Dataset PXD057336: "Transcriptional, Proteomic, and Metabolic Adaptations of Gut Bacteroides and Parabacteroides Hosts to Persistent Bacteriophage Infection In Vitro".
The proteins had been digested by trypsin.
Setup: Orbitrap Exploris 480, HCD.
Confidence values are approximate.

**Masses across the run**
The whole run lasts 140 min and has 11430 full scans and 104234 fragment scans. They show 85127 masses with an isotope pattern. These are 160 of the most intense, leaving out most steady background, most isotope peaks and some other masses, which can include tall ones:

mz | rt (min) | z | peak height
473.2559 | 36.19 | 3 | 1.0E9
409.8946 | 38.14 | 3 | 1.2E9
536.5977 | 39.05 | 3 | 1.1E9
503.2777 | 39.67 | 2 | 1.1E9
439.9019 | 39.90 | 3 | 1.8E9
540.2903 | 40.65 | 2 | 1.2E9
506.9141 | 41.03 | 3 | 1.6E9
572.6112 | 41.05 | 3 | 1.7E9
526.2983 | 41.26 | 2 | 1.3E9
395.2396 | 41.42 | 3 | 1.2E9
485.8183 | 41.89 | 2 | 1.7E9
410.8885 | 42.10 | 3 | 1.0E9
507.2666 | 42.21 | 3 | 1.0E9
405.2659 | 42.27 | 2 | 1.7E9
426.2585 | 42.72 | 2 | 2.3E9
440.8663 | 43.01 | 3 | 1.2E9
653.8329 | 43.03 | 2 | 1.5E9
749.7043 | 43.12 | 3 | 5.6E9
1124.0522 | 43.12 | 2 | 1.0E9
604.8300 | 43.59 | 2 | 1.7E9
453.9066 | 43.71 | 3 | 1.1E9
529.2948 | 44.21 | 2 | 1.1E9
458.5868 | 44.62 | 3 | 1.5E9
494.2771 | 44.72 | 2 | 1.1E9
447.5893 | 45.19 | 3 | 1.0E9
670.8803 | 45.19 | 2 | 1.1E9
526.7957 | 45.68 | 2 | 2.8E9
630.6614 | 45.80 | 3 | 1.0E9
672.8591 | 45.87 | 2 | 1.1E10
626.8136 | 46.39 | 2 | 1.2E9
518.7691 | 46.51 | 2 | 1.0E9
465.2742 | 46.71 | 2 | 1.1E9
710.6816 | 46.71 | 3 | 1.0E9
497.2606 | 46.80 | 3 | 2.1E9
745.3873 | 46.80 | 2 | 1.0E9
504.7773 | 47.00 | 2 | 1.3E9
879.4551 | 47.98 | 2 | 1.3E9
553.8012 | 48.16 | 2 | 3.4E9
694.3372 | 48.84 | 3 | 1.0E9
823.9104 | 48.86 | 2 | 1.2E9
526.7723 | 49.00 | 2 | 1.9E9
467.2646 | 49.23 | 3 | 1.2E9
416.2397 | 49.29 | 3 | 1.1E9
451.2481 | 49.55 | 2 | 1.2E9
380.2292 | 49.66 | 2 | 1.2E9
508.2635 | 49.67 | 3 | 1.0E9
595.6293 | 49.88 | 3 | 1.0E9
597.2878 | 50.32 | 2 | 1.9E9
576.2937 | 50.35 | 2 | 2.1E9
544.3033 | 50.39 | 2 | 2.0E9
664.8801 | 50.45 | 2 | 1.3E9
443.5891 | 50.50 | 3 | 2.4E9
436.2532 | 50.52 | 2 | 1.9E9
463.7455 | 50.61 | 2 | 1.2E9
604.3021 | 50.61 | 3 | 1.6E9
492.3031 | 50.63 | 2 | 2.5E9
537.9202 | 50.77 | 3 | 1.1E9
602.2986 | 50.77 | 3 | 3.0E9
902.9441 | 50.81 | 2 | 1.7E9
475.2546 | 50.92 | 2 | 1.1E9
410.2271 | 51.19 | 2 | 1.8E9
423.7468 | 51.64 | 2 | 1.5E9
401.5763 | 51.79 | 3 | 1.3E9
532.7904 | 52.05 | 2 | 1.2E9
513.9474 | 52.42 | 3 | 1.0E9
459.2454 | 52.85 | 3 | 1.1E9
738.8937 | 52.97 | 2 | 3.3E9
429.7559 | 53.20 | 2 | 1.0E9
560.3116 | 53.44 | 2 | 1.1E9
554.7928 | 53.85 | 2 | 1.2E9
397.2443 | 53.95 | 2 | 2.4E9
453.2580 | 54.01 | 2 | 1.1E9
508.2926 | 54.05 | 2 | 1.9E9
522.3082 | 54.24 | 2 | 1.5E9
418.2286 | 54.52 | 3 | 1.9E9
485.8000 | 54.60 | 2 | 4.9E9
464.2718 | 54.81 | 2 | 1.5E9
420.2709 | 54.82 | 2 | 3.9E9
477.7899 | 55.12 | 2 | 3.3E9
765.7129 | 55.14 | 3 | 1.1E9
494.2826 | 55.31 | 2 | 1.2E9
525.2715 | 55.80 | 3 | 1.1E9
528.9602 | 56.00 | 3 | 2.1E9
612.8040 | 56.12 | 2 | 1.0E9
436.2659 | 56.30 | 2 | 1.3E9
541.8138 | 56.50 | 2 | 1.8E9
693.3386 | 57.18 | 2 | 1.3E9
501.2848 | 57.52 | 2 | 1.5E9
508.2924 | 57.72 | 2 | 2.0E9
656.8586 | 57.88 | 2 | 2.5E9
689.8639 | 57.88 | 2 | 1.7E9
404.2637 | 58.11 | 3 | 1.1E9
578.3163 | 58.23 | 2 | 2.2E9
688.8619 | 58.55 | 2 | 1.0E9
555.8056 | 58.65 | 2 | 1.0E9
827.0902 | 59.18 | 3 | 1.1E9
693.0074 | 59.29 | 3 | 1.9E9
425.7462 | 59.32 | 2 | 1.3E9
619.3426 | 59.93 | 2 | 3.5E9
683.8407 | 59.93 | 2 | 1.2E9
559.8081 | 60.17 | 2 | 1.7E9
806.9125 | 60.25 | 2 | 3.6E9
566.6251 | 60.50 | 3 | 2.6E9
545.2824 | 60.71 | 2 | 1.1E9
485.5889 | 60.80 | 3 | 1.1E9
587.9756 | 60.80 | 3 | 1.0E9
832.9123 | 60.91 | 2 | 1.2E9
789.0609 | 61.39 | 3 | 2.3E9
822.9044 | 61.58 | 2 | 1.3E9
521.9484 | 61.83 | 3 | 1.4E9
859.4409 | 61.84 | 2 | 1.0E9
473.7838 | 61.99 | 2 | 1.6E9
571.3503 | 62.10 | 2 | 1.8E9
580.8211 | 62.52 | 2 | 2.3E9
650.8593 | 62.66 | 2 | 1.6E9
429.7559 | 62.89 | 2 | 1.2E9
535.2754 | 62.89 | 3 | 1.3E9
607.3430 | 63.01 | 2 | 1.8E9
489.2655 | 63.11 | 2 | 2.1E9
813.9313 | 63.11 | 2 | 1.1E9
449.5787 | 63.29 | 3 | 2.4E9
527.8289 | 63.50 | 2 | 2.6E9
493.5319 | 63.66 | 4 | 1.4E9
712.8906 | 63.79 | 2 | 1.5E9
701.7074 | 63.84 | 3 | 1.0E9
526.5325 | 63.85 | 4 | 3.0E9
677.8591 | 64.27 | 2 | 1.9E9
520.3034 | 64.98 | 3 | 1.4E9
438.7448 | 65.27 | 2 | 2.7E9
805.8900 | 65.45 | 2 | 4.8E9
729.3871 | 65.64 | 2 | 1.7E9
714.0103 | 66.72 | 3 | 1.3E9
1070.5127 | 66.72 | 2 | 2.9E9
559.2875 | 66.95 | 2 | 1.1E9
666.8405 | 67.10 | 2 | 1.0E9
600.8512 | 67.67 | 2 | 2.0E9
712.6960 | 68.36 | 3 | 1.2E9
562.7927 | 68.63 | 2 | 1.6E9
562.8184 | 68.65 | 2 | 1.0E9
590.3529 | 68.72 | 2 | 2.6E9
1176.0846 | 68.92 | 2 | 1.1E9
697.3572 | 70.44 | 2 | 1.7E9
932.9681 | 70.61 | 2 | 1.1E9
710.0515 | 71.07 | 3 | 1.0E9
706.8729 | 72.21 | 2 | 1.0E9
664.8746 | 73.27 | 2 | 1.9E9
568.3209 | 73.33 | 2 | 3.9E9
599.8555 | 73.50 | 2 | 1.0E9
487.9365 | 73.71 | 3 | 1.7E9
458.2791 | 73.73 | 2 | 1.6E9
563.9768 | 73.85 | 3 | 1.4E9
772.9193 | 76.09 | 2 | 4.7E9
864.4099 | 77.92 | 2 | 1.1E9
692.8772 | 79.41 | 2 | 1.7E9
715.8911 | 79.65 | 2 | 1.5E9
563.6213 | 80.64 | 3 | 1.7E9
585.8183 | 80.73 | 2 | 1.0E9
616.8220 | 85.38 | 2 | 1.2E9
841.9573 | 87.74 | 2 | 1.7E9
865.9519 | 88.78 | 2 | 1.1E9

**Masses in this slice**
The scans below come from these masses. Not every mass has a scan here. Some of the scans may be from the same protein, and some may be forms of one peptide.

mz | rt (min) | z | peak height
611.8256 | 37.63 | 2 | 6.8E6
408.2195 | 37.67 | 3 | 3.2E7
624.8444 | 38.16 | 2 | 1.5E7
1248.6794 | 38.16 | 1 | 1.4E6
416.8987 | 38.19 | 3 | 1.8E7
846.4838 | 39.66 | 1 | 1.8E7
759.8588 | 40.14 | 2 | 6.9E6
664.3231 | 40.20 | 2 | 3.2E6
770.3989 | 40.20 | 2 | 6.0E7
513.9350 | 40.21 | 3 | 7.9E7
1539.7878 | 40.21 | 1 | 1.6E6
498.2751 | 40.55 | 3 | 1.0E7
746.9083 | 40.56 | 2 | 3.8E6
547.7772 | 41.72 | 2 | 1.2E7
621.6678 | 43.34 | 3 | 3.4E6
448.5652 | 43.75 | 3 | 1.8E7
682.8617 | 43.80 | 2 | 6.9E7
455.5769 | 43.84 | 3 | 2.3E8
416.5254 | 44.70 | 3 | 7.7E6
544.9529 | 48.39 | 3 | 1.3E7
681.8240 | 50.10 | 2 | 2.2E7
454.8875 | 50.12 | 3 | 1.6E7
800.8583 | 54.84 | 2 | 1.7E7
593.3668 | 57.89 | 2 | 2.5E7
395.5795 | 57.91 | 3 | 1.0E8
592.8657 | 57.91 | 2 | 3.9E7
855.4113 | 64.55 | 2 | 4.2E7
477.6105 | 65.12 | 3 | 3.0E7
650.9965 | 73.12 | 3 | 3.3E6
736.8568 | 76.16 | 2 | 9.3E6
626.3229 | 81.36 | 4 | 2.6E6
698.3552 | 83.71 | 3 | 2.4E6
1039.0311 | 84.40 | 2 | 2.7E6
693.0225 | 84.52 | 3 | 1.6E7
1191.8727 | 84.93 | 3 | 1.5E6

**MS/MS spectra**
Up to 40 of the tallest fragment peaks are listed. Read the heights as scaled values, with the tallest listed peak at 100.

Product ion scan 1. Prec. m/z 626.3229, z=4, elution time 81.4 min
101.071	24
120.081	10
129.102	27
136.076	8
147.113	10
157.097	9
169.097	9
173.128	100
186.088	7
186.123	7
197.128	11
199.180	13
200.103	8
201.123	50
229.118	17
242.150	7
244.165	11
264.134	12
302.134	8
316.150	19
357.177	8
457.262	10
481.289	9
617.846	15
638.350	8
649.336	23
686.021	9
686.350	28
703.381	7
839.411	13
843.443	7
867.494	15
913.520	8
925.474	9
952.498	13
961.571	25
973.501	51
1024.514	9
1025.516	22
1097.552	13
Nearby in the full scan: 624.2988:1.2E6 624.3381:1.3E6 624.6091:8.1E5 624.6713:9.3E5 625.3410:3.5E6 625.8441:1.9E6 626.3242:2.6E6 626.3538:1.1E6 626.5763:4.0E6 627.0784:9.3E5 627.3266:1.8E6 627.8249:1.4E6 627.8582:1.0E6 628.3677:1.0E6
Top candidate: SLDLQPYVDKVSDEPLMKEAPK
How sure: probable, 90%
From: Insulinase family protein (DWZ95_12190, A0A415N8I6, Bacteroides intestinalis)
Peak labels:
mz,ion
101.071,imm(Q)
129.102,y(1)-H2O
136.076,imm(Y)
147.113,y(1)
169.097,int(AP)
173.128,a(2)
201.123,b(2)
229.118,int(LD)
242.150,int(LQ)
244.165,y(2)
302.134,int(VSD)
316.150,b(3)
357.177,int(DLQ)
457.262,y(8) 2+
649.336,y(17) 3+
686.350,y(6)-NH3
703.381,y(6)
843.443,y(15) 2+
913.520,y(8)
973.501,y(17) 2+

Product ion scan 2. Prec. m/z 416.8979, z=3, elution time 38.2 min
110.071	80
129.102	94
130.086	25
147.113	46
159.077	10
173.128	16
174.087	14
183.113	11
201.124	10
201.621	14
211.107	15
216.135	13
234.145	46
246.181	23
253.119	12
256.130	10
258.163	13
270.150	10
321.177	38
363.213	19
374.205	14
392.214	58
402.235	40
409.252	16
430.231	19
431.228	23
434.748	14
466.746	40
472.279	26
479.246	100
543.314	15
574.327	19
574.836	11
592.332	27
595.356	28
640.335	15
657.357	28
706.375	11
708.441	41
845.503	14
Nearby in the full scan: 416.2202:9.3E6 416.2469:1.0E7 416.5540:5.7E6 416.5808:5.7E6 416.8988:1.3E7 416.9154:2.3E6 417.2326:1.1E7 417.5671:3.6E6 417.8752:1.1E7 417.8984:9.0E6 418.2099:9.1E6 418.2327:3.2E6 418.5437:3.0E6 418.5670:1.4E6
Top candidate: TKEALNLSASSK
How sure: confident, 99%
From: Insulinase family protein (DWZ95_12190, A0A415N8I6, Bacteroides intestinalis)
Peak labels:
mz,ion
129.102,y(1)-H2O
130.086,y(1)-NH3
147.113,y(1)
159.077,int(SA)
173.128,int(LS-CO)
183.113,int(LS-H2O)
201.124,int(LS)
216.135,y(2)-H2O
234.145,y(2)
321.177,y(3)
374.205,y(4)-H2O
392.214,y(4)
430.231,b(4)
479.246,y(5)
543.314,b(5)
592.332,y(6)
640.335,b(6)-NH3
657.357,b(6)
706.375,y(7)
Likely interfering peptide: VIRPELHPASK (3+, m/z 416.25): y(4) 402.235, b(5) 595.356, b(6) 708.441, b(7) 845.503

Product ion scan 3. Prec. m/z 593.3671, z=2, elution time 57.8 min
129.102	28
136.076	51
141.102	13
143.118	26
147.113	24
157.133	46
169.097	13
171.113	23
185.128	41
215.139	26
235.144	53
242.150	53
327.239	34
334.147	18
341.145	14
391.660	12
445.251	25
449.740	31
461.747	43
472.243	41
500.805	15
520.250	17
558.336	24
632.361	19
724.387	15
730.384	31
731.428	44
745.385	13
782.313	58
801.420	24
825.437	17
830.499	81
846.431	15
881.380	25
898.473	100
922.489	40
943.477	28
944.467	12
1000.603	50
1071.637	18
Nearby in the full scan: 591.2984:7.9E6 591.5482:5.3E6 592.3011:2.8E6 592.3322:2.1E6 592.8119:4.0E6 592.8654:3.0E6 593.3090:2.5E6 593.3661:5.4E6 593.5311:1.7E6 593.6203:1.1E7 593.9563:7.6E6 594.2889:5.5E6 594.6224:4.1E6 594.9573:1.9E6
Top candidate: LAGIVVDELKK picked at isotope +1
How sure: confident, 99%
From: Insulinase family protein (DWZ95_12190, A0A415N8I6, Bacteroides intestinalis)
Peak labels:
mz,ion
129.102,y(1)-H2O
147.113,y(1)
157.133,a(2)
185.128,b(2)
242.150,b(3)
500.805,y(9) 2+
632.361,y(5)
731.428,y(6)
830.499,y(7)
1000.603,y(9)
1071.637,y(10)

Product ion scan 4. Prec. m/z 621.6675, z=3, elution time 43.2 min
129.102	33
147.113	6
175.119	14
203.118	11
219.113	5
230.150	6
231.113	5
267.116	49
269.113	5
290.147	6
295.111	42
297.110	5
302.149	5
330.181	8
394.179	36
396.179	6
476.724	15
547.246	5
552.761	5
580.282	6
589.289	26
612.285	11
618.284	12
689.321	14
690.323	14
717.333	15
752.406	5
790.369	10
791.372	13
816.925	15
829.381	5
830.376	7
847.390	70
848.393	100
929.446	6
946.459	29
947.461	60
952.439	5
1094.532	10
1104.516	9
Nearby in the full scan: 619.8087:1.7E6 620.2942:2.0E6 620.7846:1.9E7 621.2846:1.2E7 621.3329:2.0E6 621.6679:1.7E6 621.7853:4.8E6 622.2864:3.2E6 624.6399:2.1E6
Top candidate: TKEALNLSASSKADGIEK picked at isotope +1
How sure: possible, 60%
Other possibilities: other (possible, 40%)
From: Insulinase family protein (DWZ95_12190, A0A415N8I6, Bacteroides intestinalis), if the peptide is right
Peak labels:
mz,ion
129.102,y(1)-H2O
147.113,y(1)
230.150,b(2)
752.406,y(15) 2+
816.925,y(16) 2+

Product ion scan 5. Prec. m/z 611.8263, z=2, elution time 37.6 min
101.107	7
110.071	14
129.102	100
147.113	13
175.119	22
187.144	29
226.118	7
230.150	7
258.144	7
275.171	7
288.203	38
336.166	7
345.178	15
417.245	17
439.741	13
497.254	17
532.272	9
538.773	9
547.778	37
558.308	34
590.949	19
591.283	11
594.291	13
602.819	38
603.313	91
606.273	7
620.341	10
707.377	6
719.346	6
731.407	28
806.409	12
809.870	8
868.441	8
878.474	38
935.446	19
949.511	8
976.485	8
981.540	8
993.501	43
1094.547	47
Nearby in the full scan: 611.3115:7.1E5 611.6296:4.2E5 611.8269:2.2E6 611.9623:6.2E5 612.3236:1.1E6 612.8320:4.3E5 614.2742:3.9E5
Top candidate: KTDFKADEIR
How sure: confident, 99%
From: Insulinase family protein (DWZ95_12190, A0A415N8I6, Bacteroides intestinalis)
Peak labels:
mz,ion
101.107,a(1)
175.119,y(1)
230.150,b(2)
288.203,y(2)
345.178,b(3)
417.245,y(3)
439.741,y(7) 2+
497.254,y(8) 2+
532.272,y(4)
538.773,y(9)-H2O 2+
547.778,y(9) 2+
602.819,p-H2O 2+
603.313,y(5)
620.341,b(5)
731.407,y(6)
806.409,b(7)
878.474,y(7)
935.446,b(8)
993.501,y(8)
1094.547,y(9)

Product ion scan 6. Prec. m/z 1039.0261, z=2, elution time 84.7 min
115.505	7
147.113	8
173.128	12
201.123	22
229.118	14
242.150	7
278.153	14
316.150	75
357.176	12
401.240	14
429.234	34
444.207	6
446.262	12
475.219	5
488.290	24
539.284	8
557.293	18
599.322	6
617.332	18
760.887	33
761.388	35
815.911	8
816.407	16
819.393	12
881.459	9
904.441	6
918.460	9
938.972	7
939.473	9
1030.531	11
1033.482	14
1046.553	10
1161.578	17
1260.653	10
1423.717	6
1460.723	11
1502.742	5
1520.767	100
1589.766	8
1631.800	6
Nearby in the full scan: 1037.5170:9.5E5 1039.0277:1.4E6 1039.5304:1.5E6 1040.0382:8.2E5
Relative to scan 1, the neutral mass is about 425.22 Da lighter. Shared peaks include scan 1's b(2), b(3) and y(1). Moved by the same mass, divided by the ion's charge: scan 1's y(6) to 278.153 (y(2) here), y(8) to 488.290 (y(4) here), y(17) 2+ to 760.887 (y(13) 2+ here).
Top candidate: SLDLQPYVDKVSDEPLMK
How sure: confident, 99%
From: Insulinase family protein (DWZ95_12190, A0A415N8I6, Bacteroides intestinalis)
Peak labels:
mz,ion
147.113,y(1)
173.128,a(2)
201.123,b(2)
229.118,int(LD)
242.150,int(LQ)
278.153,y(2)
316.150,b(3)
357.176,int(DLQ)
401.240,a(4)
429.234,b(4)
475.219,int(PYVD)
488.290,y(4)
539.284,b(5)-H2O
557.293,b(5)
599.322,y(5)-H2O
617.332,y(5)
760.887,y(13) 2+
761.388,y(13) 2+ M+1
815.911,y(14)-H2O 2+
816.407,y(14)-NH3 2+
819.393,y(7)
881.459,y(15) 2+
918.460,y(8)
938.972,y(16) 2+
939.473,y(16) 2+ M+1
1046.553,y(9)
1161.578,y(10)
1260.653,y(11)
1423.717,y(12)
1460.723,b(13)
1520.767,y(13)
1589.766,b(14)
1631.800,y(14)-NH3

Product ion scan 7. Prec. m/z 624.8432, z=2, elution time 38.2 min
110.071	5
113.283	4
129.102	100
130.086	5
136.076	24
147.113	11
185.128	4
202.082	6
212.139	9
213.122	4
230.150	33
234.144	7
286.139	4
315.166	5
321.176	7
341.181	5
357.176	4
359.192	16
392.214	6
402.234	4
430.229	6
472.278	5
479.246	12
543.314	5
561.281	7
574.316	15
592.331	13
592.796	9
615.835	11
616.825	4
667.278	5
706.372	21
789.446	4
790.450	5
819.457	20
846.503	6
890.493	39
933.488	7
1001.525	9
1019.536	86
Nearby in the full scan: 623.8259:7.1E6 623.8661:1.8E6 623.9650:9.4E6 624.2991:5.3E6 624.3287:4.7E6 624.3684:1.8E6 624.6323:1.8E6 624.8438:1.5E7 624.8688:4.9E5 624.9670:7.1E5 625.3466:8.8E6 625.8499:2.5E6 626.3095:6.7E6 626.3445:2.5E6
Same neutral mass as scan 2, at another charge and at about the same time. Recurring here: that scan's b(5), y(1), y(2), y(3), y(4), y(5), y(6) and y(7).
Top candidate: TKEALNLSASSK
How sure: confident, 99%
From: Insulinase family protein (DWZ95_12190, A0A415N8I6, Bacteroides intestinalis)
Peak labels:
mz,ion
129.102,y(1)-H2O
130.086,y(1)-NH3
147.113,y(1)
185.128,int(AL)
212.139,b(2)-H2O
213.122,b(2)-NH3
230.150,b(2)
234.144,y(2)
315.166,int(NLS)
321.176,y(3)
341.181,b(3)-H2O
359.192,b(3)
392.214,y(4)
402.234,a(4)
430.229,b(4)
479.246,y(5)
543.314,b(5)
574.316,y(11) 2+
592.331,y(6)
615.835,p-H2O 2+
706.372,y(7)
819.457,y(8)
890.493,y(9)
1001.525,y(10)-H2O
1019.536,y(10)

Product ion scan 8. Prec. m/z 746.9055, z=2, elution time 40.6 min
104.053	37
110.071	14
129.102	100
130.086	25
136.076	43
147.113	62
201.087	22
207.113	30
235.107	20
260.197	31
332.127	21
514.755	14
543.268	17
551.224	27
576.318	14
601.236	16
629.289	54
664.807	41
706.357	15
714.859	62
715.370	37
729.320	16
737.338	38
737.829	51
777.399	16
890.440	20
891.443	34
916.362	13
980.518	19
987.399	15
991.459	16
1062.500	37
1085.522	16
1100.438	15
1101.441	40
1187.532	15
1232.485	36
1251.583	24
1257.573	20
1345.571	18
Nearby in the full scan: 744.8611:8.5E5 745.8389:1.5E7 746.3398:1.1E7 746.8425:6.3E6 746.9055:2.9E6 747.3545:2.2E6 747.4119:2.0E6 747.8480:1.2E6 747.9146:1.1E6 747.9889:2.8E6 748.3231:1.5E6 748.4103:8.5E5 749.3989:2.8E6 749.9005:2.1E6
Top candidate: KLAAEGPSDVHLQK
How sure: possible, 60%
Other possibilities: KNIDEIQDIYLK picked at isotope +1 (unlikely, 5%); other (unlikely, 35%)
From: Insulinase family protein (DWZ95_12190, A0A415N8I6, Bacteroides intestinalis), if the peptide is right
Peak labels under the best match:
mz,ion
110.071,imm(H)
129.102,y(1)-H2O
130.086,y(1)-NH3
147.113,y(1)
980.518,y(9)
Likely interfering peptide: YAGDGHNAEANMLK (2+, m/z 745.84): b(2) 235.107, y(2) 260.197, y(5) 576.318, b(6) 601.236, y(8) 890.440, b(11) 1100.438

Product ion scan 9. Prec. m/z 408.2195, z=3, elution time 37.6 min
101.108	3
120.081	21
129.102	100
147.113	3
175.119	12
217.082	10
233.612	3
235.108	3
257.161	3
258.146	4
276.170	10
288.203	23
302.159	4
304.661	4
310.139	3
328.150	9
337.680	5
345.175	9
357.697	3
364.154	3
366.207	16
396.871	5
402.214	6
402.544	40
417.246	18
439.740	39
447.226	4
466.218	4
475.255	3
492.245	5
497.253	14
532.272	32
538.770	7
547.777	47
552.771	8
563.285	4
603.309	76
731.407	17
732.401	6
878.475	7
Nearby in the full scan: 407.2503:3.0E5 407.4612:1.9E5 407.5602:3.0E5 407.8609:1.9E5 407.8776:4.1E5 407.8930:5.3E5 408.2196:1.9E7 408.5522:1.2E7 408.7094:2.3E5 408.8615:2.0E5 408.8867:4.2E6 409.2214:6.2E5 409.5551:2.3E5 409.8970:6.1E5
Same neutral mass as scan 5, at another charge and at about the same time. Recurring here: that scan's y(3), y(4), y(5), y(6), y(7), y(7) 2+, y(8) 2+ and y(9) 2+.
Top candidate: KTDFKADEIR
How sure: confident, 99%
From: Insulinase family protein (DWZ95_12190, A0A415N8I6, Bacteroides intestinalis)
Peak labels:
mz,ion
101.108,a(1)
120.081,imm(F)
175.119,y(1)
217.082,int(TD)
276.170,int(FK)
288.203,y(2)
302.159,y(5) 2+
328.150,b(3)-NH3
337.680,b(6)-NH3 2+
345.175,b(3)
366.207,y(6) 2+
402.214,p-H2O 3+
402.544,p-NH3 3+
417.246,y(3)
439.740,y(7) 2+
492.245,b(4)
497.253,y(8) 2+
532.272,y(4)
538.770,y(9)-H2O 2+
547.777,y(9) 2+
603.309,y(5)
731.407,y(6)
878.475,y(7)

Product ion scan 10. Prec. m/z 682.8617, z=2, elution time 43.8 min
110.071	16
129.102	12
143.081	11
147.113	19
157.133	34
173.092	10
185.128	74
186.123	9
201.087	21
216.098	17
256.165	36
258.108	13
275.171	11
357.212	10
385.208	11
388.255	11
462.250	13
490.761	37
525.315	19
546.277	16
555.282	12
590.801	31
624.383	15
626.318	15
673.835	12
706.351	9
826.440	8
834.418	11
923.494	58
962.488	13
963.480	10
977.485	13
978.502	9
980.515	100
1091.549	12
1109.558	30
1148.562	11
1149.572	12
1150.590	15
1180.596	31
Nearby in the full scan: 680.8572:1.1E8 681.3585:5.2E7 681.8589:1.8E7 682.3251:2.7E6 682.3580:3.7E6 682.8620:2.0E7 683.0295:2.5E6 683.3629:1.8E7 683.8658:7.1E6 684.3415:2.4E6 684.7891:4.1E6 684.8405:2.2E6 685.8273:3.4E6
Top candidate: LAAEGPSDVHLQK
How sure: confident, 99%
From: Insulinase family protein (DWZ95_12190, A0A415N8I6, Bacteroides intestinalis)
Peak labels:
mz,ion
110.071,imm(H)
129.102,y(1)-H2O
143.081,int(AA)
147.113,y(1)
157.133,a(2)
173.092,int(AE-CO)
185.128,b(2)
201.087,int(AE)
256.165,b(3)
258.108,int(AEG)
275.171,y(2)
357.212,a(4)
385.208,b(4)
388.255,y(3)
462.250,y(8) 2+
490.761,y(9) 2+
525.315,y(4)
546.277,y(10)-H2O 2+
555.282,y(10) 2+
590.801,y(11) 2+
624.383,y(5)
626.318,b(7)
826.440,y(7)
923.494,y(8)
963.480,y(9)-NH3
980.515,y(9)
1091.549,y(10)-H2O
1109.558,y(10)
1180.596,y(11)

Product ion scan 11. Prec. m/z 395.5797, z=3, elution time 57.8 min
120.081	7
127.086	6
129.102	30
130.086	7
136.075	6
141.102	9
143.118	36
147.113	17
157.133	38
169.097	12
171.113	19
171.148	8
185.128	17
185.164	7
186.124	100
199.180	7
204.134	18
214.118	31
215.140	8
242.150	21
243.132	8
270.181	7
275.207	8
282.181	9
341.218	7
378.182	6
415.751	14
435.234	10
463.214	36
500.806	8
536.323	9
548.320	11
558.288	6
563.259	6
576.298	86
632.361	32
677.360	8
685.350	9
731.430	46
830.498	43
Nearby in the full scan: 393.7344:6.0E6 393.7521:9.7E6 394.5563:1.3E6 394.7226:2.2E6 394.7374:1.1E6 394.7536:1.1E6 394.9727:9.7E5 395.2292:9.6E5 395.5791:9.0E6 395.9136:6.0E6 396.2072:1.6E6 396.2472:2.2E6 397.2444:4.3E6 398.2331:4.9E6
Top candidate: LAGIVVDELKK
How sure: confident, 99%
From: Insulinase family protein (DWZ95_12190, A0A415N8I6, Bacteroides intestinalis)
Peak labels:
mz,ion
129.102,y(1)-H2O
130.086,y(1)-NH3
147.113,y(1)
157.133,a(2)
185.128,b(2)
242.150,b(3)
270.181,int(GIV)
275.207,y(2)
341.218,int(AGIV)
415.751,y(7) 2+
500.806,y(9) 2+
536.323,y(10) 2+
632.361,y(5)
731.430,y(6)
830.498,y(7)

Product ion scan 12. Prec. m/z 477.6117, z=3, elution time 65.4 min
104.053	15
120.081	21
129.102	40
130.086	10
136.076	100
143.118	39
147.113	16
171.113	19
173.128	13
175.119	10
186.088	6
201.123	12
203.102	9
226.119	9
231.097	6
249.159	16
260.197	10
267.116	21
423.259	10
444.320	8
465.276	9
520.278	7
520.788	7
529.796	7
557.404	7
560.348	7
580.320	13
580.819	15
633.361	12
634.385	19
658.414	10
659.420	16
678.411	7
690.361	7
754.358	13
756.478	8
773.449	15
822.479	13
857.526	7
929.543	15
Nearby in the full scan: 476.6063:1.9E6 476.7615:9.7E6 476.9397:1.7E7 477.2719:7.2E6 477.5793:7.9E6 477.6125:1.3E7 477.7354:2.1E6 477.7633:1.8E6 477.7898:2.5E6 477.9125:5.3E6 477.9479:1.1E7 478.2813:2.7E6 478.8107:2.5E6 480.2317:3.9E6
Top candidate: YPQKEEVIALLK
How sure: probable, 90%
From: Insulinase family protein (DWZ95_12190, A0A415N8I6, Bacteroides intestinalis)
Peak labels:
mz,ion
129.102,y(1)-H2O
130.086,y(1)-NH3
136.076,imm(Y)
147.113,y(1)
260.197,y(2)
423.259,y(11) 3+
444.320,y(4)
557.404,y(5)
634.385,y(11) 2+

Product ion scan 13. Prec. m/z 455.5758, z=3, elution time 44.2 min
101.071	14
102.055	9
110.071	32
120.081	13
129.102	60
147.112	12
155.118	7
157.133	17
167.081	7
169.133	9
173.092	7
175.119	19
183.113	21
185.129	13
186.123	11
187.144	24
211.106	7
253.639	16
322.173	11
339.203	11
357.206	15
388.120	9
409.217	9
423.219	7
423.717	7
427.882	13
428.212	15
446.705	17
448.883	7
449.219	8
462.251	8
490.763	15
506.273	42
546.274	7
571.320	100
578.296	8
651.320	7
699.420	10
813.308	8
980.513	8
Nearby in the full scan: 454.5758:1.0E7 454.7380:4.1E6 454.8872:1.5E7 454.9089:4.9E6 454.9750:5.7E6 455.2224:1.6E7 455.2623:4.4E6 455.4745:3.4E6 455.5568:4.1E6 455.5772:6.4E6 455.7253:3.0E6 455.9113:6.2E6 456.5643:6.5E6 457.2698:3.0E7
The same neutral mass as scan 10, in a different charge state and at about the same time. Recurring here: scan 10's b(2), y(1), y(8) 2+, y(9) and y(9) 2+.
Top candidate: LAAEGPSDVHLQK
How sure: probable, 90%
From: Insulinase family protein (DWZ95_12190, A0A415N8I6, Bacteroides intestinalis)
Peak labels:
mz,ion
101.071,imm(Q)
102.055,imm(E)
110.071,imm(H)
129.102,y(1)-H2O
147.112,y(1)
157.133,a(2)
185.129,b(2)
462.251,y(8) 2+
490.763,y(9) 2+
546.274,y(10)-H2O 2+
980.513,y(9)

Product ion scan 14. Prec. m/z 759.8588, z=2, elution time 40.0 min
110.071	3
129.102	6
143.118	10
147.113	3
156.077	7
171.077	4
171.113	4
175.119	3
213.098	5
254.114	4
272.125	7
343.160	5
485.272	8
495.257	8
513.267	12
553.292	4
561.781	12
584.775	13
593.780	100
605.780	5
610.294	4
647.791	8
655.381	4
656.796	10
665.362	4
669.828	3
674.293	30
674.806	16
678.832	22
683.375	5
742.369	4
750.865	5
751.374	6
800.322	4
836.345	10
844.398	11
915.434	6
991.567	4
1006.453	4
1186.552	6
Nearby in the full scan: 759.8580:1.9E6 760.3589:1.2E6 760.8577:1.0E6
Top candidate: KDMEAFESYKNR picked at isotope +1
How sure: possible, 50%
Other possibilities: other (possible, 50%)
From: Insulinase family protein (DWZ95_12190, A0A415N8I6, Bacteroides intestinalis), if the peptide is right
Peak labels:
mz,ion
175.119,y(1)

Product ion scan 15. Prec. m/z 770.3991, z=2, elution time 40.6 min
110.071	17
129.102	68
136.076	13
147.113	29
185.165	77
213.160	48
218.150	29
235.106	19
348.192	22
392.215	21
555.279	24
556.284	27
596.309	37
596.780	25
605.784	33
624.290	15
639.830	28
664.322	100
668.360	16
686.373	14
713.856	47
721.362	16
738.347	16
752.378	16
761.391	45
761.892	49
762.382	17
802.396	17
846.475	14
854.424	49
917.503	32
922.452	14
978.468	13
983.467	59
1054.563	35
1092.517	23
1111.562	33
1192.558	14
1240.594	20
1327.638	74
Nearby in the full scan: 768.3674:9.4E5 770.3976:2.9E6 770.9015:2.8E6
Top candidate: IVSEKEGEIYGSTK
How sure: confident, 99%
From: Insulinase family protein (DWZ95_12190, A0A415N8I6, Bacteroides intestinalis)
Peak labels:
mz,ion
129.102,y(1)-H2O
136.076,imm(Y)
147.113,y(1)
185.165,a(2)
213.160,b(2)
392.215,y(4)
555.279,y(5)
556.284,y(10) 2+
664.322,y(12) 2+
668.360,y(6)
686.373,b(6)
713.856,y(13) 2+
761.391,p-H2O 2+
761.892,p-NH3 2+
854.424,y(8)
983.467,y(9)
1111.562,y(10)
1240.594,y(11)
1327.638,y(12)

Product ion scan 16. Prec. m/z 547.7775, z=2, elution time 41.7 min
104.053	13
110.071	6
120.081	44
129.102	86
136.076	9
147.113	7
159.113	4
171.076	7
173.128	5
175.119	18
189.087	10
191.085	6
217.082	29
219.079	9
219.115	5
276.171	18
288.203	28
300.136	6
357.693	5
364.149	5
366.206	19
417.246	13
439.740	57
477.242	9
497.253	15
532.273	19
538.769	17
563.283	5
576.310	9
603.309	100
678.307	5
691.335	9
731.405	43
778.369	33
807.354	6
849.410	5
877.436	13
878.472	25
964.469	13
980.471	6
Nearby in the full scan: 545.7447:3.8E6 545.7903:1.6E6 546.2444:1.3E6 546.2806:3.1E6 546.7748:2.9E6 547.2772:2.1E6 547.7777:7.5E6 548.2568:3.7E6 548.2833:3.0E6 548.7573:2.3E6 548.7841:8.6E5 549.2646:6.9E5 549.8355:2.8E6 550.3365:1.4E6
Against scan 9, the neutral mass is about 128.10 Da lighter. The peaks in common include scan 9's y(3), y(4), y(5), y(6), y(6) 2+, y(7), y(7) 2+ and y(8) 2+. Shifted by that mass: that scan's b(3) to 217.082 (b(2) here), b(4) to 364.149 (b(3) here).
Top candidate: TDFKADEIR
How sure: confident, 99%
From: Insulinase family protein (DWZ95_12190, A0A415N8I6, Bacteroides intestinalis)
Peak labels:
mz,ion
120.081,imm(F)
175.119,y(1)
189.087,a(2)
217.082,b(2)
276.171,int(FK)
288.203,y(2)
357.693,y(6)-NH3 2+
364.149,b(3)
366.206,y(6) 2+
417.246,y(3)
439.740,y(7) 2+
497.253,y(8) 2+
532.273,y(4)
538.769,p-H2O 2+
563.283,b(5)
603.309,y(5)
678.307,b(6)
731.405,y(6)
807.354,b(7)
878.472,y(7)
Likely interfering peptide: MSVSDVSSQR (2+, m/z 548.26): b(2) 219.079, y(4) 477.242, y(5) 576.310, y(6) 691.335, y(7) 778.369, y(8) 877.436, y(9) 964.469

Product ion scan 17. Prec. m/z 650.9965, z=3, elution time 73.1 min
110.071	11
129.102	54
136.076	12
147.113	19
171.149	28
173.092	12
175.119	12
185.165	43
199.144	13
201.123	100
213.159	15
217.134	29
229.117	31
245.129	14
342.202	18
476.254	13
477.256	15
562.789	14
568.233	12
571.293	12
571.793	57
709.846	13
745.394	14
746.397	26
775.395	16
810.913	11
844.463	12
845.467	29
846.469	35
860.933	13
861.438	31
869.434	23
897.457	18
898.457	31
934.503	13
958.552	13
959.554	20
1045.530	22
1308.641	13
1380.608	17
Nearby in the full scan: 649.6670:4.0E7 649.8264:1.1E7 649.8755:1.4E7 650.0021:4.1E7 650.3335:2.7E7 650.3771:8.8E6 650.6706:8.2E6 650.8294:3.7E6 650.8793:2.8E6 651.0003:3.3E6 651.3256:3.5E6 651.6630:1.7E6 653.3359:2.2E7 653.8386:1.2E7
Top candidate: VVIMKPEMVDQIDYDR
How sure: probable, 90%
From: Insulinase family protein (DWZ95_12190, A0A415N8I6, Bacteroides intestinalis)
Peak labels:
mz,ion
136.076,imm(Y)
171.149,a(2)
175.119,y(1)
199.144,b(2)
568.233,y(4)
1380.608,y(11)

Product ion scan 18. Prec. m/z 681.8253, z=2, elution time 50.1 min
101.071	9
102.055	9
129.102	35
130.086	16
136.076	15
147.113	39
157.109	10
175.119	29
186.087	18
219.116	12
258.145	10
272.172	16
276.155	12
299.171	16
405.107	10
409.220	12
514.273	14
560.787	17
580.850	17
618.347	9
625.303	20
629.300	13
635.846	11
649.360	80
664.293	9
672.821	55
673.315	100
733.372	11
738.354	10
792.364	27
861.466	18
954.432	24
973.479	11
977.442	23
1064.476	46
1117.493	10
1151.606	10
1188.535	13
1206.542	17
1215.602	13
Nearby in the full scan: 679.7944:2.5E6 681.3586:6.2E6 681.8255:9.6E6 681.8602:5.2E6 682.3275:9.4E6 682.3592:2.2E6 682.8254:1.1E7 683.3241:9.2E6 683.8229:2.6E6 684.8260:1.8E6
Top candidate: RFGFTESEYAR
How sure: confident, 99%
From: Insulinase family protein (DWZ95_12190, A0A415N8I6, Bacteroides intestinalis)
Peak labels:
mz,ion
102.055,imm(E)
136.076,imm(Y)
157.109,y(1)-H2O
175.119,y(1)
409.220,y(3)
672.821,p-H2O 2+
673.315,p-NH3 2+
738.354,b(6)
954.432,b(8)
1117.493,b(9)
1188.535,b(10)
1206.542,y(10)

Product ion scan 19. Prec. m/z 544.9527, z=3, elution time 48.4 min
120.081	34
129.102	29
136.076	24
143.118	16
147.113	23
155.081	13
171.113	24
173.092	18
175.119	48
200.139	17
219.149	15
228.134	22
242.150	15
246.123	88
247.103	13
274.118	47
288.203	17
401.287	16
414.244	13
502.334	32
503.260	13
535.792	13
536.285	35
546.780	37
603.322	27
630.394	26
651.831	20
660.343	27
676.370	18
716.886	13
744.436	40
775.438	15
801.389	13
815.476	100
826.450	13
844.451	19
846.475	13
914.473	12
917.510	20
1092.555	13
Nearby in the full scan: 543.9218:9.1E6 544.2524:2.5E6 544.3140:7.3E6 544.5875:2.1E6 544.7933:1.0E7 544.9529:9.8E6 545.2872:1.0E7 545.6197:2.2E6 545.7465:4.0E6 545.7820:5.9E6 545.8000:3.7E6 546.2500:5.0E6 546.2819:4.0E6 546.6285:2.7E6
Top candidate: EALNLSASSKADGIEK
How sure: probable, 90%
From: Insulinase family protein (DWZ95_12190, A0A415N8I6, Bacteroides intestinalis)
Peak labels:
mz,ion
129.102,y(1)-H2O
147.113,y(1)
173.092,a(2)
503.260,y(10) 2+
546.780,y(11) 2+
603.322,y(12) 2+
651.831,y(13)-NH3 2+
660.343,y(13) 2+
716.886,y(14) 2+
1092.555,y(11)

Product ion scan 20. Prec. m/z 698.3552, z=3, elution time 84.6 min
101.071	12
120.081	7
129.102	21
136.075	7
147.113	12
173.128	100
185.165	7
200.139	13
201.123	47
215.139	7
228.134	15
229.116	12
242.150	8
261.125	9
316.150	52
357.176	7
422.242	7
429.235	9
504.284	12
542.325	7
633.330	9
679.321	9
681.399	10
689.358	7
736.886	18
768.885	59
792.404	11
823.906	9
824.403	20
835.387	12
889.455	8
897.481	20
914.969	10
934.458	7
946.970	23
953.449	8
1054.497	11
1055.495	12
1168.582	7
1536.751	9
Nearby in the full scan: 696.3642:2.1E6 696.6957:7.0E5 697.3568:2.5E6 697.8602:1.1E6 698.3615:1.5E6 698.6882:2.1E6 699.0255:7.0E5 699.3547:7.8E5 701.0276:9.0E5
Relative to scan 6, the neutral mass is about 16.01 Da heavier. Shared peaks include that scan's b(2), b(3), b(4) and y(1). Moved by the same mass: scan 6's y(4) to 504.284, y(5) to 633.330, y(7) to 835.387, y(8) to 934.458, y(13) to 1536.751.
Top candidate: SLDLQPYVDKVSDEPLM(+15.99)K
How sure: confident, 99%
From: Insulinase family protein (DWZ95_12190, A0A415N8I6, Bacteroides intestinalis)
Peak labels:
mz,ion
101.071,imm(Q)
129.102,y(1)-H2O
136.075,imm(Y)
147.113,y(1)
173.128,a(2)
201.123,b(2)
229.116,int(LD)
242.150,int(LQ)
261.125,int(PY)
316.150,b(3)
357.176,int(DLQ)
429.235,b(4)
504.284,y(4)
633.330,y(5)
736.886,y(13)-CH4SO 2+
768.885,y(13) 2+
823.906,y(14)-H2O 2+
824.403,y(14)-NH3 2+
835.387,y(7)
889.455,y(15) 2+
914.969,y(16)-CH4SO 2+
934.458,y(8)
946.970,y(16) 2+
1536.751,y(13)

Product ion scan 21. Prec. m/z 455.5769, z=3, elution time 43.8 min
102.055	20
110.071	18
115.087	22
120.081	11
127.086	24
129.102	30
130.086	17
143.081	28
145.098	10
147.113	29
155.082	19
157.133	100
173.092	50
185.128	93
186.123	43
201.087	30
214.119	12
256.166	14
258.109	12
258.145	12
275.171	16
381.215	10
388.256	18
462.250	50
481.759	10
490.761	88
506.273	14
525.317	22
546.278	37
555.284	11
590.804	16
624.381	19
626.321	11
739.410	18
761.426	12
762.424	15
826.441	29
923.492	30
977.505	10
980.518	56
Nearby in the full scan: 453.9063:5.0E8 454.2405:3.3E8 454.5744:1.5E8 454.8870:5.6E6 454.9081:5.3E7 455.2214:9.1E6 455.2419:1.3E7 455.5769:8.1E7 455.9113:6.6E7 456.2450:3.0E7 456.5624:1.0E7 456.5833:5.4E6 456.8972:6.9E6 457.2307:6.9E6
Same neutral mass as scan 10, at another charge and at about the same time. Recurring here: that scan's y(5), y(7), y(8), y(8) 2+, y(9), y(9) 2+, y(10) 2+ and y(11) 2+.
Top candidate: LAAEGPSDVHLQK
How sure: confident, 99%
From: Insulinase family protein (DWZ95_12190, A0A415N8I6, Bacteroides intestinalis)
Peak labels:
mz,ion
102.055,imm(E)
110.071,imm(H)
115.087,int(AA-CO)
127.086,int(GP-CO)
129.102,y(1)-H2O
130.086,y(1)-NH3
143.081,int(AA)
147.113,y(1)
155.082,int(GP)
157.133,a(2)
173.092,int(AE-CO)
185.128,b(2)
201.087,int(AE)
256.166,b(3)
258.109,int(AEG)
258.145,y(2)-NH3
275.171,y(2)
388.256,y(3)
462.250,y(8) 2+
481.759,y(9)-H2O 2+
490.761,y(9) 2+
525.317,y(4)
546.278,y(10)-H2O 2+
555.284,y(10) 2+
590.804,y(11) 2+
624.381,y(5)
626.321,b(7)
739.410,y(6)
826.441,y(7)
923.492,y(8)
980.518,y(9)

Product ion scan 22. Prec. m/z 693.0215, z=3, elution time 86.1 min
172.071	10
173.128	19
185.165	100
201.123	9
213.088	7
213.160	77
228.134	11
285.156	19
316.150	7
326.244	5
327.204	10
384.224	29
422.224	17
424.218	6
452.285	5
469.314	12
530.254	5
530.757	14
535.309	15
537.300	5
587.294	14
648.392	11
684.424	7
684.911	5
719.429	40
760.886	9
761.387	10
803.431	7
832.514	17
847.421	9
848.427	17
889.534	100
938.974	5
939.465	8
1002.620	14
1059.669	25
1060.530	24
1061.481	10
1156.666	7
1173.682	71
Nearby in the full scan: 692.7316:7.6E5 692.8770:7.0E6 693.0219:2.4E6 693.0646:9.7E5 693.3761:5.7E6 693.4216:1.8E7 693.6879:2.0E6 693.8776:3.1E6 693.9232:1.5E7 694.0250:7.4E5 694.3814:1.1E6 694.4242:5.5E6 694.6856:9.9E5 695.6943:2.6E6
The same neutral mass as scan 6, in a different charge state. Recurring here: scan 6's b(2), b(3), y(13) 2+ and y(16) 2+.
Top candidate: SLDLQPYVDKVSDEPLMK
How sure: possible, 60%
Other possibilities: other (possible, 40%)
From: Insulinase family protein (DWZ95_12190, A0A415N8I6, Bacteroides intestinalis), if the peptide is right
Peak labels:
mz,ion
173.128,a(2)
201.123,b(2)
316.150,b(3)
760.886,y(13) 2+
761.387,y(13) 2+ M+1
938.974,y(16) 2+
Likely interfering peptide: VINGLGIAIISTSK (2+, m/z 693.42): b(2) 213.160, b(3) 327.204, b(4) 384.224, y(4) 422.224, y(5) 535.309, y(6) 648.392, y(7) 719.429, y(8) 832.514, y(9) 889.534, y(10) 1002.620, y(12) 1173.682

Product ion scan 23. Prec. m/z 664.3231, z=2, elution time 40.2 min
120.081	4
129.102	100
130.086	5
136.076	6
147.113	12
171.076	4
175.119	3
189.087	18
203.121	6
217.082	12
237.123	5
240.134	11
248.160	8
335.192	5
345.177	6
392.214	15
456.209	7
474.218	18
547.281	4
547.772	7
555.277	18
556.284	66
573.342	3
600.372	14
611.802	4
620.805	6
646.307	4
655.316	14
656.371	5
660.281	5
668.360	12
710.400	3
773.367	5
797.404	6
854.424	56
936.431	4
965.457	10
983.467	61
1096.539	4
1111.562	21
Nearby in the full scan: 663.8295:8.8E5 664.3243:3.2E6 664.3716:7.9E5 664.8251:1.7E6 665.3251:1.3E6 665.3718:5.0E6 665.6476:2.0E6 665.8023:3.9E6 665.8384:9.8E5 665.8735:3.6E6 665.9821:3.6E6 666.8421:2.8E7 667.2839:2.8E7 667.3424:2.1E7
Compared with scan 15, the neutral mass is about 212.15 Da lighter. The peaks in common include scan 15's y(1), y(4), y(5), y(6), y(8), y(9), y(10) and y(10) 2+. Shifted by that mass: that scan's b(6) to 474.218 (b(4) here).
Top candidate: SEKEGEIYGSTK
How sure: confident, 99%
From: Insulinase family protein (DWZ95_12190, A0A415N8I6, Bacteroides intestinalis)
Peak labels:
mz,ion
129.102,y(1)-H2O
130.086,y(1)-NH3
136.076,imm(Y)
147.113,y(1)
189.087,a(2)
217.082,b(2)
248.160,y(2)
335.192,y(3)
345.177,b(3)
392.214,y(4)
456.209,b(4)-H2O
474.218,b(4)
547.281,y(10)-H2O 2+
547.772,y(10)-NH3 2+
555.277,y(5)
556.284,y(10) 2+
611.802,y(11)-H2O 2+
620.805,y(11) 2+
655.316,p-H2O 2+
660.281,b(6)
668.360,y(6)
773.367,b(7)
797.404,y(7)
854.424,y(8)
936.431,b(8)
965.457,y(9)-H2O
983.467,y(9)
1111.562,y(10)

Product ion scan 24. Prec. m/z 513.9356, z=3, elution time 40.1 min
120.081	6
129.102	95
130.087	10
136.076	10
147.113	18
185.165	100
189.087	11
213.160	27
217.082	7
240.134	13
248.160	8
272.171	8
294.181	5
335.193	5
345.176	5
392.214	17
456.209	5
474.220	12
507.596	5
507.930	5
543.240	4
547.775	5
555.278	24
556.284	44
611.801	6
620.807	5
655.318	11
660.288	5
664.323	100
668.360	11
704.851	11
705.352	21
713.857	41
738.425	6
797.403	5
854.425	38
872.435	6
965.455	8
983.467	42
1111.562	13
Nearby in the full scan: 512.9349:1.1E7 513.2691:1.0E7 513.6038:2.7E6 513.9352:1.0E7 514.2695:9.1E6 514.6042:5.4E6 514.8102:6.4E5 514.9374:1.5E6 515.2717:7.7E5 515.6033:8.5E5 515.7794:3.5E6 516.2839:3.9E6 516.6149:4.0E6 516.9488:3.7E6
The same neutral mass as scan 15, at another charge and at about the same time. The peaks in common include that scan's y(5), y(6), y(8), y(9), y(10), y(10) 2+, y(12) 2+ and y(13) 2+.
Top candidate: IVSEKEGEIYGSTK
How sure: confident, 99%
From: Insulinase family protein (DWZ95_12190, A0A415N8I6, Bacteroides intestinalis)
Peak labels:
mz,ion
129.102,y(1)-H2O
130.087,y(1)-NH3
136.076,imm(Y)
147.113,y(1)
185.165,a(2)
189.087,int(ST)
213.160,b(2)
217.082,int(SE)
248.160,y(2)
335.193,y(3)
345.176,int(SEK)
392.214,y(4)
474.220,int(SEKE)
507.930,p-H2O 3+
547.775,y(10)-NH3 2+
555.278,y(5)
556.284,y(10) 2+
611.801,y(11)-H2O 2+
620.807,y(11) 2+
655.318,y(12)-H2O 2+
664.323,y(12) 2+
668.360,y(6)
704.851,y(13)-H2O 2+
713.857,y(13) 2+
797.403,y(7)
854.425,y(8)
872.435,b(8)
965.455,y(9)-H2O
983.467,y(9)
1111.562,y(10)

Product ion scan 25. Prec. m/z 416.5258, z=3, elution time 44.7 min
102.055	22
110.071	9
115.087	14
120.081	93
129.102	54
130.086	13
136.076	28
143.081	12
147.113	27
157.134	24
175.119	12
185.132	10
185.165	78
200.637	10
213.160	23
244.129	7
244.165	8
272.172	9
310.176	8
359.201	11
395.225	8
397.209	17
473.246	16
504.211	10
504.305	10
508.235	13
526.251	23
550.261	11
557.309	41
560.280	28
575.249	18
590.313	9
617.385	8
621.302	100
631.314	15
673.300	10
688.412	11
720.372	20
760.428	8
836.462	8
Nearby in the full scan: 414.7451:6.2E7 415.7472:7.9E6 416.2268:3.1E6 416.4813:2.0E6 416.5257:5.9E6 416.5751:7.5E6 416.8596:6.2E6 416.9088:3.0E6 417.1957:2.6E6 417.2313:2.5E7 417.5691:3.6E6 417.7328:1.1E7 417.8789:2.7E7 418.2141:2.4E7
Top candidate: KDMEAFESYK
How sure: confident, 99%
From: Insulinase family protein (DWZ95_12190, A0A415N8I6, Bacteroides intestinalis)
Peak labels:
mz,ion
102.055,imm(E)
120.081,imm(F)
129.102,y(1)-H2O
130.086,y(1)-NH3
136.076,imm(Y)
147.113,y(1)
244.129,b(2)
310.176,y(2)
397.209,y(3)
504.211,b(4)
508.235,y(4)-H2O
526.251,y(4)
575.249,b(5)

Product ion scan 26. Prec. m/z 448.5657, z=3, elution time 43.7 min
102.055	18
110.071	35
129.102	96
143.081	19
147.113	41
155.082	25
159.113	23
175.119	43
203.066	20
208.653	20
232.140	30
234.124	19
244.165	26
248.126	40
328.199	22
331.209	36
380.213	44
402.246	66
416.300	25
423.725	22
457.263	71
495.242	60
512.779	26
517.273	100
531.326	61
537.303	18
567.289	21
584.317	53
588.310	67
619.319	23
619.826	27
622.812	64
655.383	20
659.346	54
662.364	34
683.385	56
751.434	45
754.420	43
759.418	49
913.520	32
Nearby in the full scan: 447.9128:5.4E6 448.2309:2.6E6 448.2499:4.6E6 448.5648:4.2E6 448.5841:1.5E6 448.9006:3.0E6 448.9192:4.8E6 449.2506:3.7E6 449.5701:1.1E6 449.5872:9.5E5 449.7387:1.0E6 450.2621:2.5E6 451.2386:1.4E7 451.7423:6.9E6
Compared with scan 1, this peptide measures about 1158.59 Da lighter. Recurring here: scan 1's y(1), y(2), y(8) and y(8) 2+.
Top candidate: VSDEPLMKEAPK
How sure: probable, 90%
From: Insulinase family protein (DWZ95_12190, A0A415N8I6, Bacteroides intestinalis)
Peak labels:
mz,ion
102.055,imm(E)
129.102,y(1)-H2O
147.113,y(1)
159.113,a(2)
244.165,y(2)
457.263,y(8) 2+
512.779,y(9)-H2O 2+
622.812,y(11) 2+
913.520,y(8)
Likely interfering peptide: QLRDAVAADAVGR (3+, m/z 447.91): y(1) 175.119, y(2) 232.140, y(3) 331.209, y(4) 402.246, y(5) 517.273, b(5) 584.317, y(6) 588.310, y(7) 659.346, b(6) 683.385, b(7) 754.420

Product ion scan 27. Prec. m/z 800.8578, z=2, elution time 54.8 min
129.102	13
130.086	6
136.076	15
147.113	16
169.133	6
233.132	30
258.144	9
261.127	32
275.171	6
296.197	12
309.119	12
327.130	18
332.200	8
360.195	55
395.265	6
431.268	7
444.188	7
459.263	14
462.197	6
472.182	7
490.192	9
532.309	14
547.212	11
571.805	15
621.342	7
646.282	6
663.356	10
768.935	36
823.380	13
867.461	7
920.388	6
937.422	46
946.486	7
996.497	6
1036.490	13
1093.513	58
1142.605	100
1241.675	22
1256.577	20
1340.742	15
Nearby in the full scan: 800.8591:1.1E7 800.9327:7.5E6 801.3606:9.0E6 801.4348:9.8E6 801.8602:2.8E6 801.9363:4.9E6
Top candidate: EGGTYGVNC(+57.02)MGSLQK
How sure: confident, 99%
From: Insulinase family protein (DWZ95_12190, A0A415N8I6, Bacteroides intestinalis)
Peak labels:
mz,ion
129.102,y(1)-H2O
130.086,y(1)-NH3
136.076,imm(Y)
147.113,y(1)
258.144,y(2)-NH3
275.171,y(2)
327.130,b(4)-H2O
490.192,b(5)-H2O
532.309,y(5)
547.212,b(6)-H2O
646.282,b(7)-H2O
663.356,y(6)
823.380,y(7)
920.388,y(8)-NH3
937.422,y(8)
1036.490,y(9)
1093.513,y(10)
1256.577,y(11)
Likely interfering peptide: M(+15.99)IVVPVKEGENIEK (2+, m/z 800.93): b(2) 261.127, b(3) 360.195, b(4) 459.263, y(8) 946.486, y(10) 1142.605, y(11) 1241.675, y(12) 1340.742

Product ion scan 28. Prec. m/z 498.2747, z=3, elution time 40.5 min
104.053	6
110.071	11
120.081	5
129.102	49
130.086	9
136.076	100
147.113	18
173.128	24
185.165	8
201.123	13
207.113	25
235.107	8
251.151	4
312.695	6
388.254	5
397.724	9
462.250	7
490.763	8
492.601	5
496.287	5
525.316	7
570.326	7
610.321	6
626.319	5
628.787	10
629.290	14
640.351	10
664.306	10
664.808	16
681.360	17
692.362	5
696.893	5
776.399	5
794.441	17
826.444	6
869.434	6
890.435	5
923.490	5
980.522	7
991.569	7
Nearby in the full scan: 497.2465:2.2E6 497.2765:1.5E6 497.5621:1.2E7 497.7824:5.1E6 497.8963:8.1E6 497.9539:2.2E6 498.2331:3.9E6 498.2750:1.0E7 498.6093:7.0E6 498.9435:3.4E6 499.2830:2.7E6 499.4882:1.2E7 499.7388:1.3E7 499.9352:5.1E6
Against scan 21, this peptide measures about 128.09 Da heavier. Recurring here: that scan's y(1), y(3), y(4), y(7), y(8), y(8) 2+, y(9) and y(9) 2+.
Top candidate: KLAAEGPSDVHLQK
How sure: confident, 99%
From: Insulinase family protein (DWZ95_12190, A0A415N8I6, Bacteroides intestinalis)
Peak labels:
mz,ion
110.071,imm(H)
129.102,y(1)-H2O
130.086,y(1)-NH3
147.113,y(1)
312.695,y(5) 2+
388.254,y(3)
462.250,y(8) 2+
490.763,y(9) 2+
492.601,p-NH3 3+
525.316,y(4)
570.326,b(6)
626.319,y(12) 2+
826.444,y(7)
869.434,b(9)
923.490,y(8)
980.522,y(9)

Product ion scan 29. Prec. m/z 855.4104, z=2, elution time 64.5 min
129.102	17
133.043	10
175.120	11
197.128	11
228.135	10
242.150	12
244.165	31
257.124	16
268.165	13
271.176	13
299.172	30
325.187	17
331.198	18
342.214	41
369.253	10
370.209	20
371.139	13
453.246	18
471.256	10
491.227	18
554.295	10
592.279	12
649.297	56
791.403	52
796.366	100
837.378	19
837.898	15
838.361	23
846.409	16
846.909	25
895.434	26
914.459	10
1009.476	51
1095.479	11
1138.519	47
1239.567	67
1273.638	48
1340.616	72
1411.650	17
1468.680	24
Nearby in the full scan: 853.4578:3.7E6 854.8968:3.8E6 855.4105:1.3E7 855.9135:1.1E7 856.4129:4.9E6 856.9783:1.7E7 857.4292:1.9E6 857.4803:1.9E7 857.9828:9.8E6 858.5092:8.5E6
Top candidate: AGLGATTENVFGTC(+57.02)SPK
How sure: confident, 99%
From: Insulinase family protein (DWZ95_12190, A0A415N8I6, Bacteroides intestinalis)
Peak labels:
mz,ion
129.102,y(1)-H2O
133.043,imm(C(cam))
228.135,int(GLG)
242.150,b(3)
244.165,y(2)
271.176,a(4)
299.172,b(4)
331.198,y(3)
342.214,a(5)
370.209,b(5)
453.246,b(6)-H2O
471.256,b(6)
491.227,y(4)
554.295,b(7)-H2O
592.279,y(5)
649.297,y(6)
796.366,y(7)
846.409,p-H2O 2+
846.909,p-H2O 2+ M+1
895.434,y(8)
914.459,b(10)
1009.476,y(9)
1138.519,y(10)
1239.567,y(11)
1340.616,y(12)
1411.650,y(13)
1468.680,y(14)

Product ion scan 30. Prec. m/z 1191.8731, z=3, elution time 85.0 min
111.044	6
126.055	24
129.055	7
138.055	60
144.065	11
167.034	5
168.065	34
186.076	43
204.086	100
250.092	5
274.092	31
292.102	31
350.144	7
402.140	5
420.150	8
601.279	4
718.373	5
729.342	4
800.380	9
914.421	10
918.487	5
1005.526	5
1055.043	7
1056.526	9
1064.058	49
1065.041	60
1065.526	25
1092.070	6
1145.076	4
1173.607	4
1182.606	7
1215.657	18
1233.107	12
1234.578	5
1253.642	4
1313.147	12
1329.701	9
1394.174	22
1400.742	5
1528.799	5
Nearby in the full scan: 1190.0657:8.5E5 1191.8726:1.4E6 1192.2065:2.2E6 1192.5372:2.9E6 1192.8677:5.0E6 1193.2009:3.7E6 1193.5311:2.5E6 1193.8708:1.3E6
Top candidate: no peptide assigned

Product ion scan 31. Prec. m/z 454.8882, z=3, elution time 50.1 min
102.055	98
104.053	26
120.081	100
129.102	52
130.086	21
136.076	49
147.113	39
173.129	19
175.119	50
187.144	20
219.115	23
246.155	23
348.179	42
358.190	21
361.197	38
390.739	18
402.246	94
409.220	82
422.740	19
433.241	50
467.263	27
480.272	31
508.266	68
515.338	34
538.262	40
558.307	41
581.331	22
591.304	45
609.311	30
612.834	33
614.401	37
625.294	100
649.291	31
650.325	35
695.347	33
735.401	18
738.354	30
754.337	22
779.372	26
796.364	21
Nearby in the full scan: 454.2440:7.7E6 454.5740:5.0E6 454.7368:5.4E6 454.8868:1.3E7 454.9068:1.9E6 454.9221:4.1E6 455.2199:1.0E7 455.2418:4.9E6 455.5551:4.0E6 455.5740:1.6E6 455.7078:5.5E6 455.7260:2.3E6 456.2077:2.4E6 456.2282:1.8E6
Same neutral mass as scan 18, in a different charge state and at about the same time. The peaks in common include scan 18's b(6), y(1) and y(3).
Top candidate: RFGFTESEYAR
How sure: confident, 99%
From: Insulinase family protein (DWZ95_12190, A0A415N8I6, Bacteroides intestinalis)
Peak labels:
mz,ion
102.055,imm(E)
120.081,imm(F)
136.076,imm(Y)
175.119,y(1)
246.155,y(2)
361.197,b(3)
409.220,y(3)
480.272,a(4)
508.266,b(4)
538.262,y(4)
591.304,b(5)-H2O
609.311,b(5)
625.294,y(5)
738.354,b(6)
754.337,y(6)

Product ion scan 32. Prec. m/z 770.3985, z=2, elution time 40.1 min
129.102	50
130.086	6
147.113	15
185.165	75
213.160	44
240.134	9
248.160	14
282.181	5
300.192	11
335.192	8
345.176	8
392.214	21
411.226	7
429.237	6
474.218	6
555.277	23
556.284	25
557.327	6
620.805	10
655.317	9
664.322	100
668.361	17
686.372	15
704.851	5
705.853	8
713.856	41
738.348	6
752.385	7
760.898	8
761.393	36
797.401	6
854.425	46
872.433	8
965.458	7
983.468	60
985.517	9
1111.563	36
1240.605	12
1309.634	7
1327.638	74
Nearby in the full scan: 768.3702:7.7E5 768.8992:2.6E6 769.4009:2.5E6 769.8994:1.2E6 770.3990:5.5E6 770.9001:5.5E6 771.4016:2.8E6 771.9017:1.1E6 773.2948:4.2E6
The same precursor as scan 15 and at about the same time. Shared peaks include that scan's y(8), y(9), y(10), y(10) 2+, y(11), y(12), y(12) 2+ and y(13) 2+.
Top candidate: IVSEKEGEIYGSTK
How sure: confident, 99%
From: Insulinase family protein (DWZ95_12190, A0A415N8I6, Bacteroides intestinalis)
Peak labels:
mz,ion
129.102,y(1)-H2O
130.086,y(1)-NH3
147.113,y(1)
185.165,a(2)
213.160,b(2)
248.160,y(2)
282.181,b(3)-H2O
300.192,b(3)
335.192,y(3)
345.176,int(SEK)
392.214,y(4)
411.226,b(4)-H2O
429.237,b(4)
474.218,int(SEKE)
555.277,y(5)
556.284,y(10) 2+
557.327,b(5)
620.805,y(11) 2+
655.317,y(12)-H2O 2+
664.322,y(12) 2+
668.361,y(6)
686.372,b(6)
704.851,y(13)-H2O 2+
713.856,y(13) 2+
761.393,p-H2O 2+
797.401,y(7)
854.425,y(8)
872.433,b(8)
965.458,y(9)-H2O
983.468,y(9)
985.517,b(9)
1111.563,y(10)
1240.605,y(11)
1309.634,y(12)-H2O
1327.638,y(12)

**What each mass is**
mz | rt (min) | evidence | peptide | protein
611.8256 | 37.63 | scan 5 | KTDFKADEIR | Insulinase family protein (A0A415N8I6)
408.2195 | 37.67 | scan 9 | KTDFKADEIR | Insulinase family protein (A0A415N8I6)
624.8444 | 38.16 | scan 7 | TKEALNLSASSK | Insulinase family protein (A0A415N8I6)
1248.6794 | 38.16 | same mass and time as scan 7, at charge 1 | TKEALNLSASSK | Insulinase family protein (A0A415N8I6)
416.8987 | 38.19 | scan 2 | TKEALNLSASSK | Insulinase family protein (A0A415N8I6)
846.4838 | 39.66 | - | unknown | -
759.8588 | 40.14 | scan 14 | KDMEAFESYKNR picked at isotope +1 (uncertain) | Insulinase family protein (A0A415N8I6), if the peptide is right
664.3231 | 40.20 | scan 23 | SEKEGEIYGSTK | Insulinase family protein (A0A415N8I6)
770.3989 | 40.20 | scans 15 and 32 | IVSEKEGEIYGSTK | Insulinase family protein (A0A415N8I6)
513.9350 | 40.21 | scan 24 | IVSEKEGEIYGSTK | Insulinase family protein (A0A415N8I6)
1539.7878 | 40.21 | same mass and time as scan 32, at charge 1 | IVSEKEGEIYGSTK | Insulinase family protein (A0A415N8I6)
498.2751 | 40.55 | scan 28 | KLAAEGPSDVHLQK | Insulinase family protein (A0A415N8I6)
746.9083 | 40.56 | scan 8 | KLAAEGPSDVHLQK (uncertain) | Insulinase family protein (A0A415N8I6), if the peptide is right
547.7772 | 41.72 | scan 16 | TDFKADEIR | Insulinase family protein (A0A415N8I6)
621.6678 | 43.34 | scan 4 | TKEALNLSASSKADGIEK picked at isotope +1 (uncertain) | Insulinase family protein (A0A415N8I6), if the peptide is right
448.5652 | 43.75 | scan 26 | VSDEPLMKEAPK | Insulinase family protein (A0A415N8I6)
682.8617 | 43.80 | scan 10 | LAAEGPSDVHLQK | Insulinase family protein (A0A415N8I6)
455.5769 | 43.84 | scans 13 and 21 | LAAEGPSDVHLQK | Insulinase family protein (A0A415N8I6)
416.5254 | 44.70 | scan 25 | KDMEAFESYK | Insulinase family protein (A0A415N8I6)
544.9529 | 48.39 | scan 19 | EALNLSASSKADGIEK | Insulinase family protein (A0A415N8I6)
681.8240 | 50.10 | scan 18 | RFGFTESEYAR | Insulinase family protein (A0A415N8I6)
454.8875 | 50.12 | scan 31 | RFGFTESEYAR | Insulinase family protein (A0A415N8I6)
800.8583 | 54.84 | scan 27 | EGGTYGVNC(+57.02)MGSLQK | Insulinase family protein (A0A415N8I6)
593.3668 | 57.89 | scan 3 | LAGIVVDELKK picked at isotope +1 | Insulinase family protein (A0A415N8I6)
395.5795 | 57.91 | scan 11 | LAGIVVDELKK | Insulinase family protein (A0A415N8I6)
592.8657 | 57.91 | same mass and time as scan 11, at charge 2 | LAGIVVDELKK | Insulinase family protein (A0A415N8I6)
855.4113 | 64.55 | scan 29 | AGLGATTENVFGTC(+57.02)SPK | Insulinase family protein (A0A415N8I6)
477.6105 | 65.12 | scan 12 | YPQKEEVIALLK | Insulinase family protein (A0A415N8I6)
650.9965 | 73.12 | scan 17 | VVIMKPEMVDQIDYDR | Insulinase family protein (A0A415N8I6)
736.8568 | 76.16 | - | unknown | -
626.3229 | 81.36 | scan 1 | SLDLQPYVDKVSDEPLMKEAPK | Insulinase family protein (A0A415N8I6)
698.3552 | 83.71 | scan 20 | SLDLQPYVDKVSDEPLM(+15.99)K | Insulinase family protein (A0A415N8I6)
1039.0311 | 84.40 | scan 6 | SLDLQPYVDKVSDEPLMK | Insulinase family protein (A0A415N8I6)
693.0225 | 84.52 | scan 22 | SLDLQPYVDKVSDEPLMK (uncertain) | Insulinase family protein (A0A415N8I6), if the peptide is right
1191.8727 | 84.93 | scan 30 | unknown | -

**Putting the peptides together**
- Scans 1, 2, 3, 5, 6, 7, 9, 10, 11, 12, 13, 15, 16, 17, 18, 19, 20, 21, 23, 24, 25, 26, 27, 28, 29, 31 and 32: 18 peptides of Insulinase family protein (DWZ95_12190, A0A415N8I6, Bacteroides intestinalis). These scans cover residues 355-372, 386-396, 483-494, 498-519, 523-536, 549-558, 611-627, 645-654, 687-702, 814-828 and 850-873 of its 945 residues. Scans 4, 8, 14 and 22 may belong here too.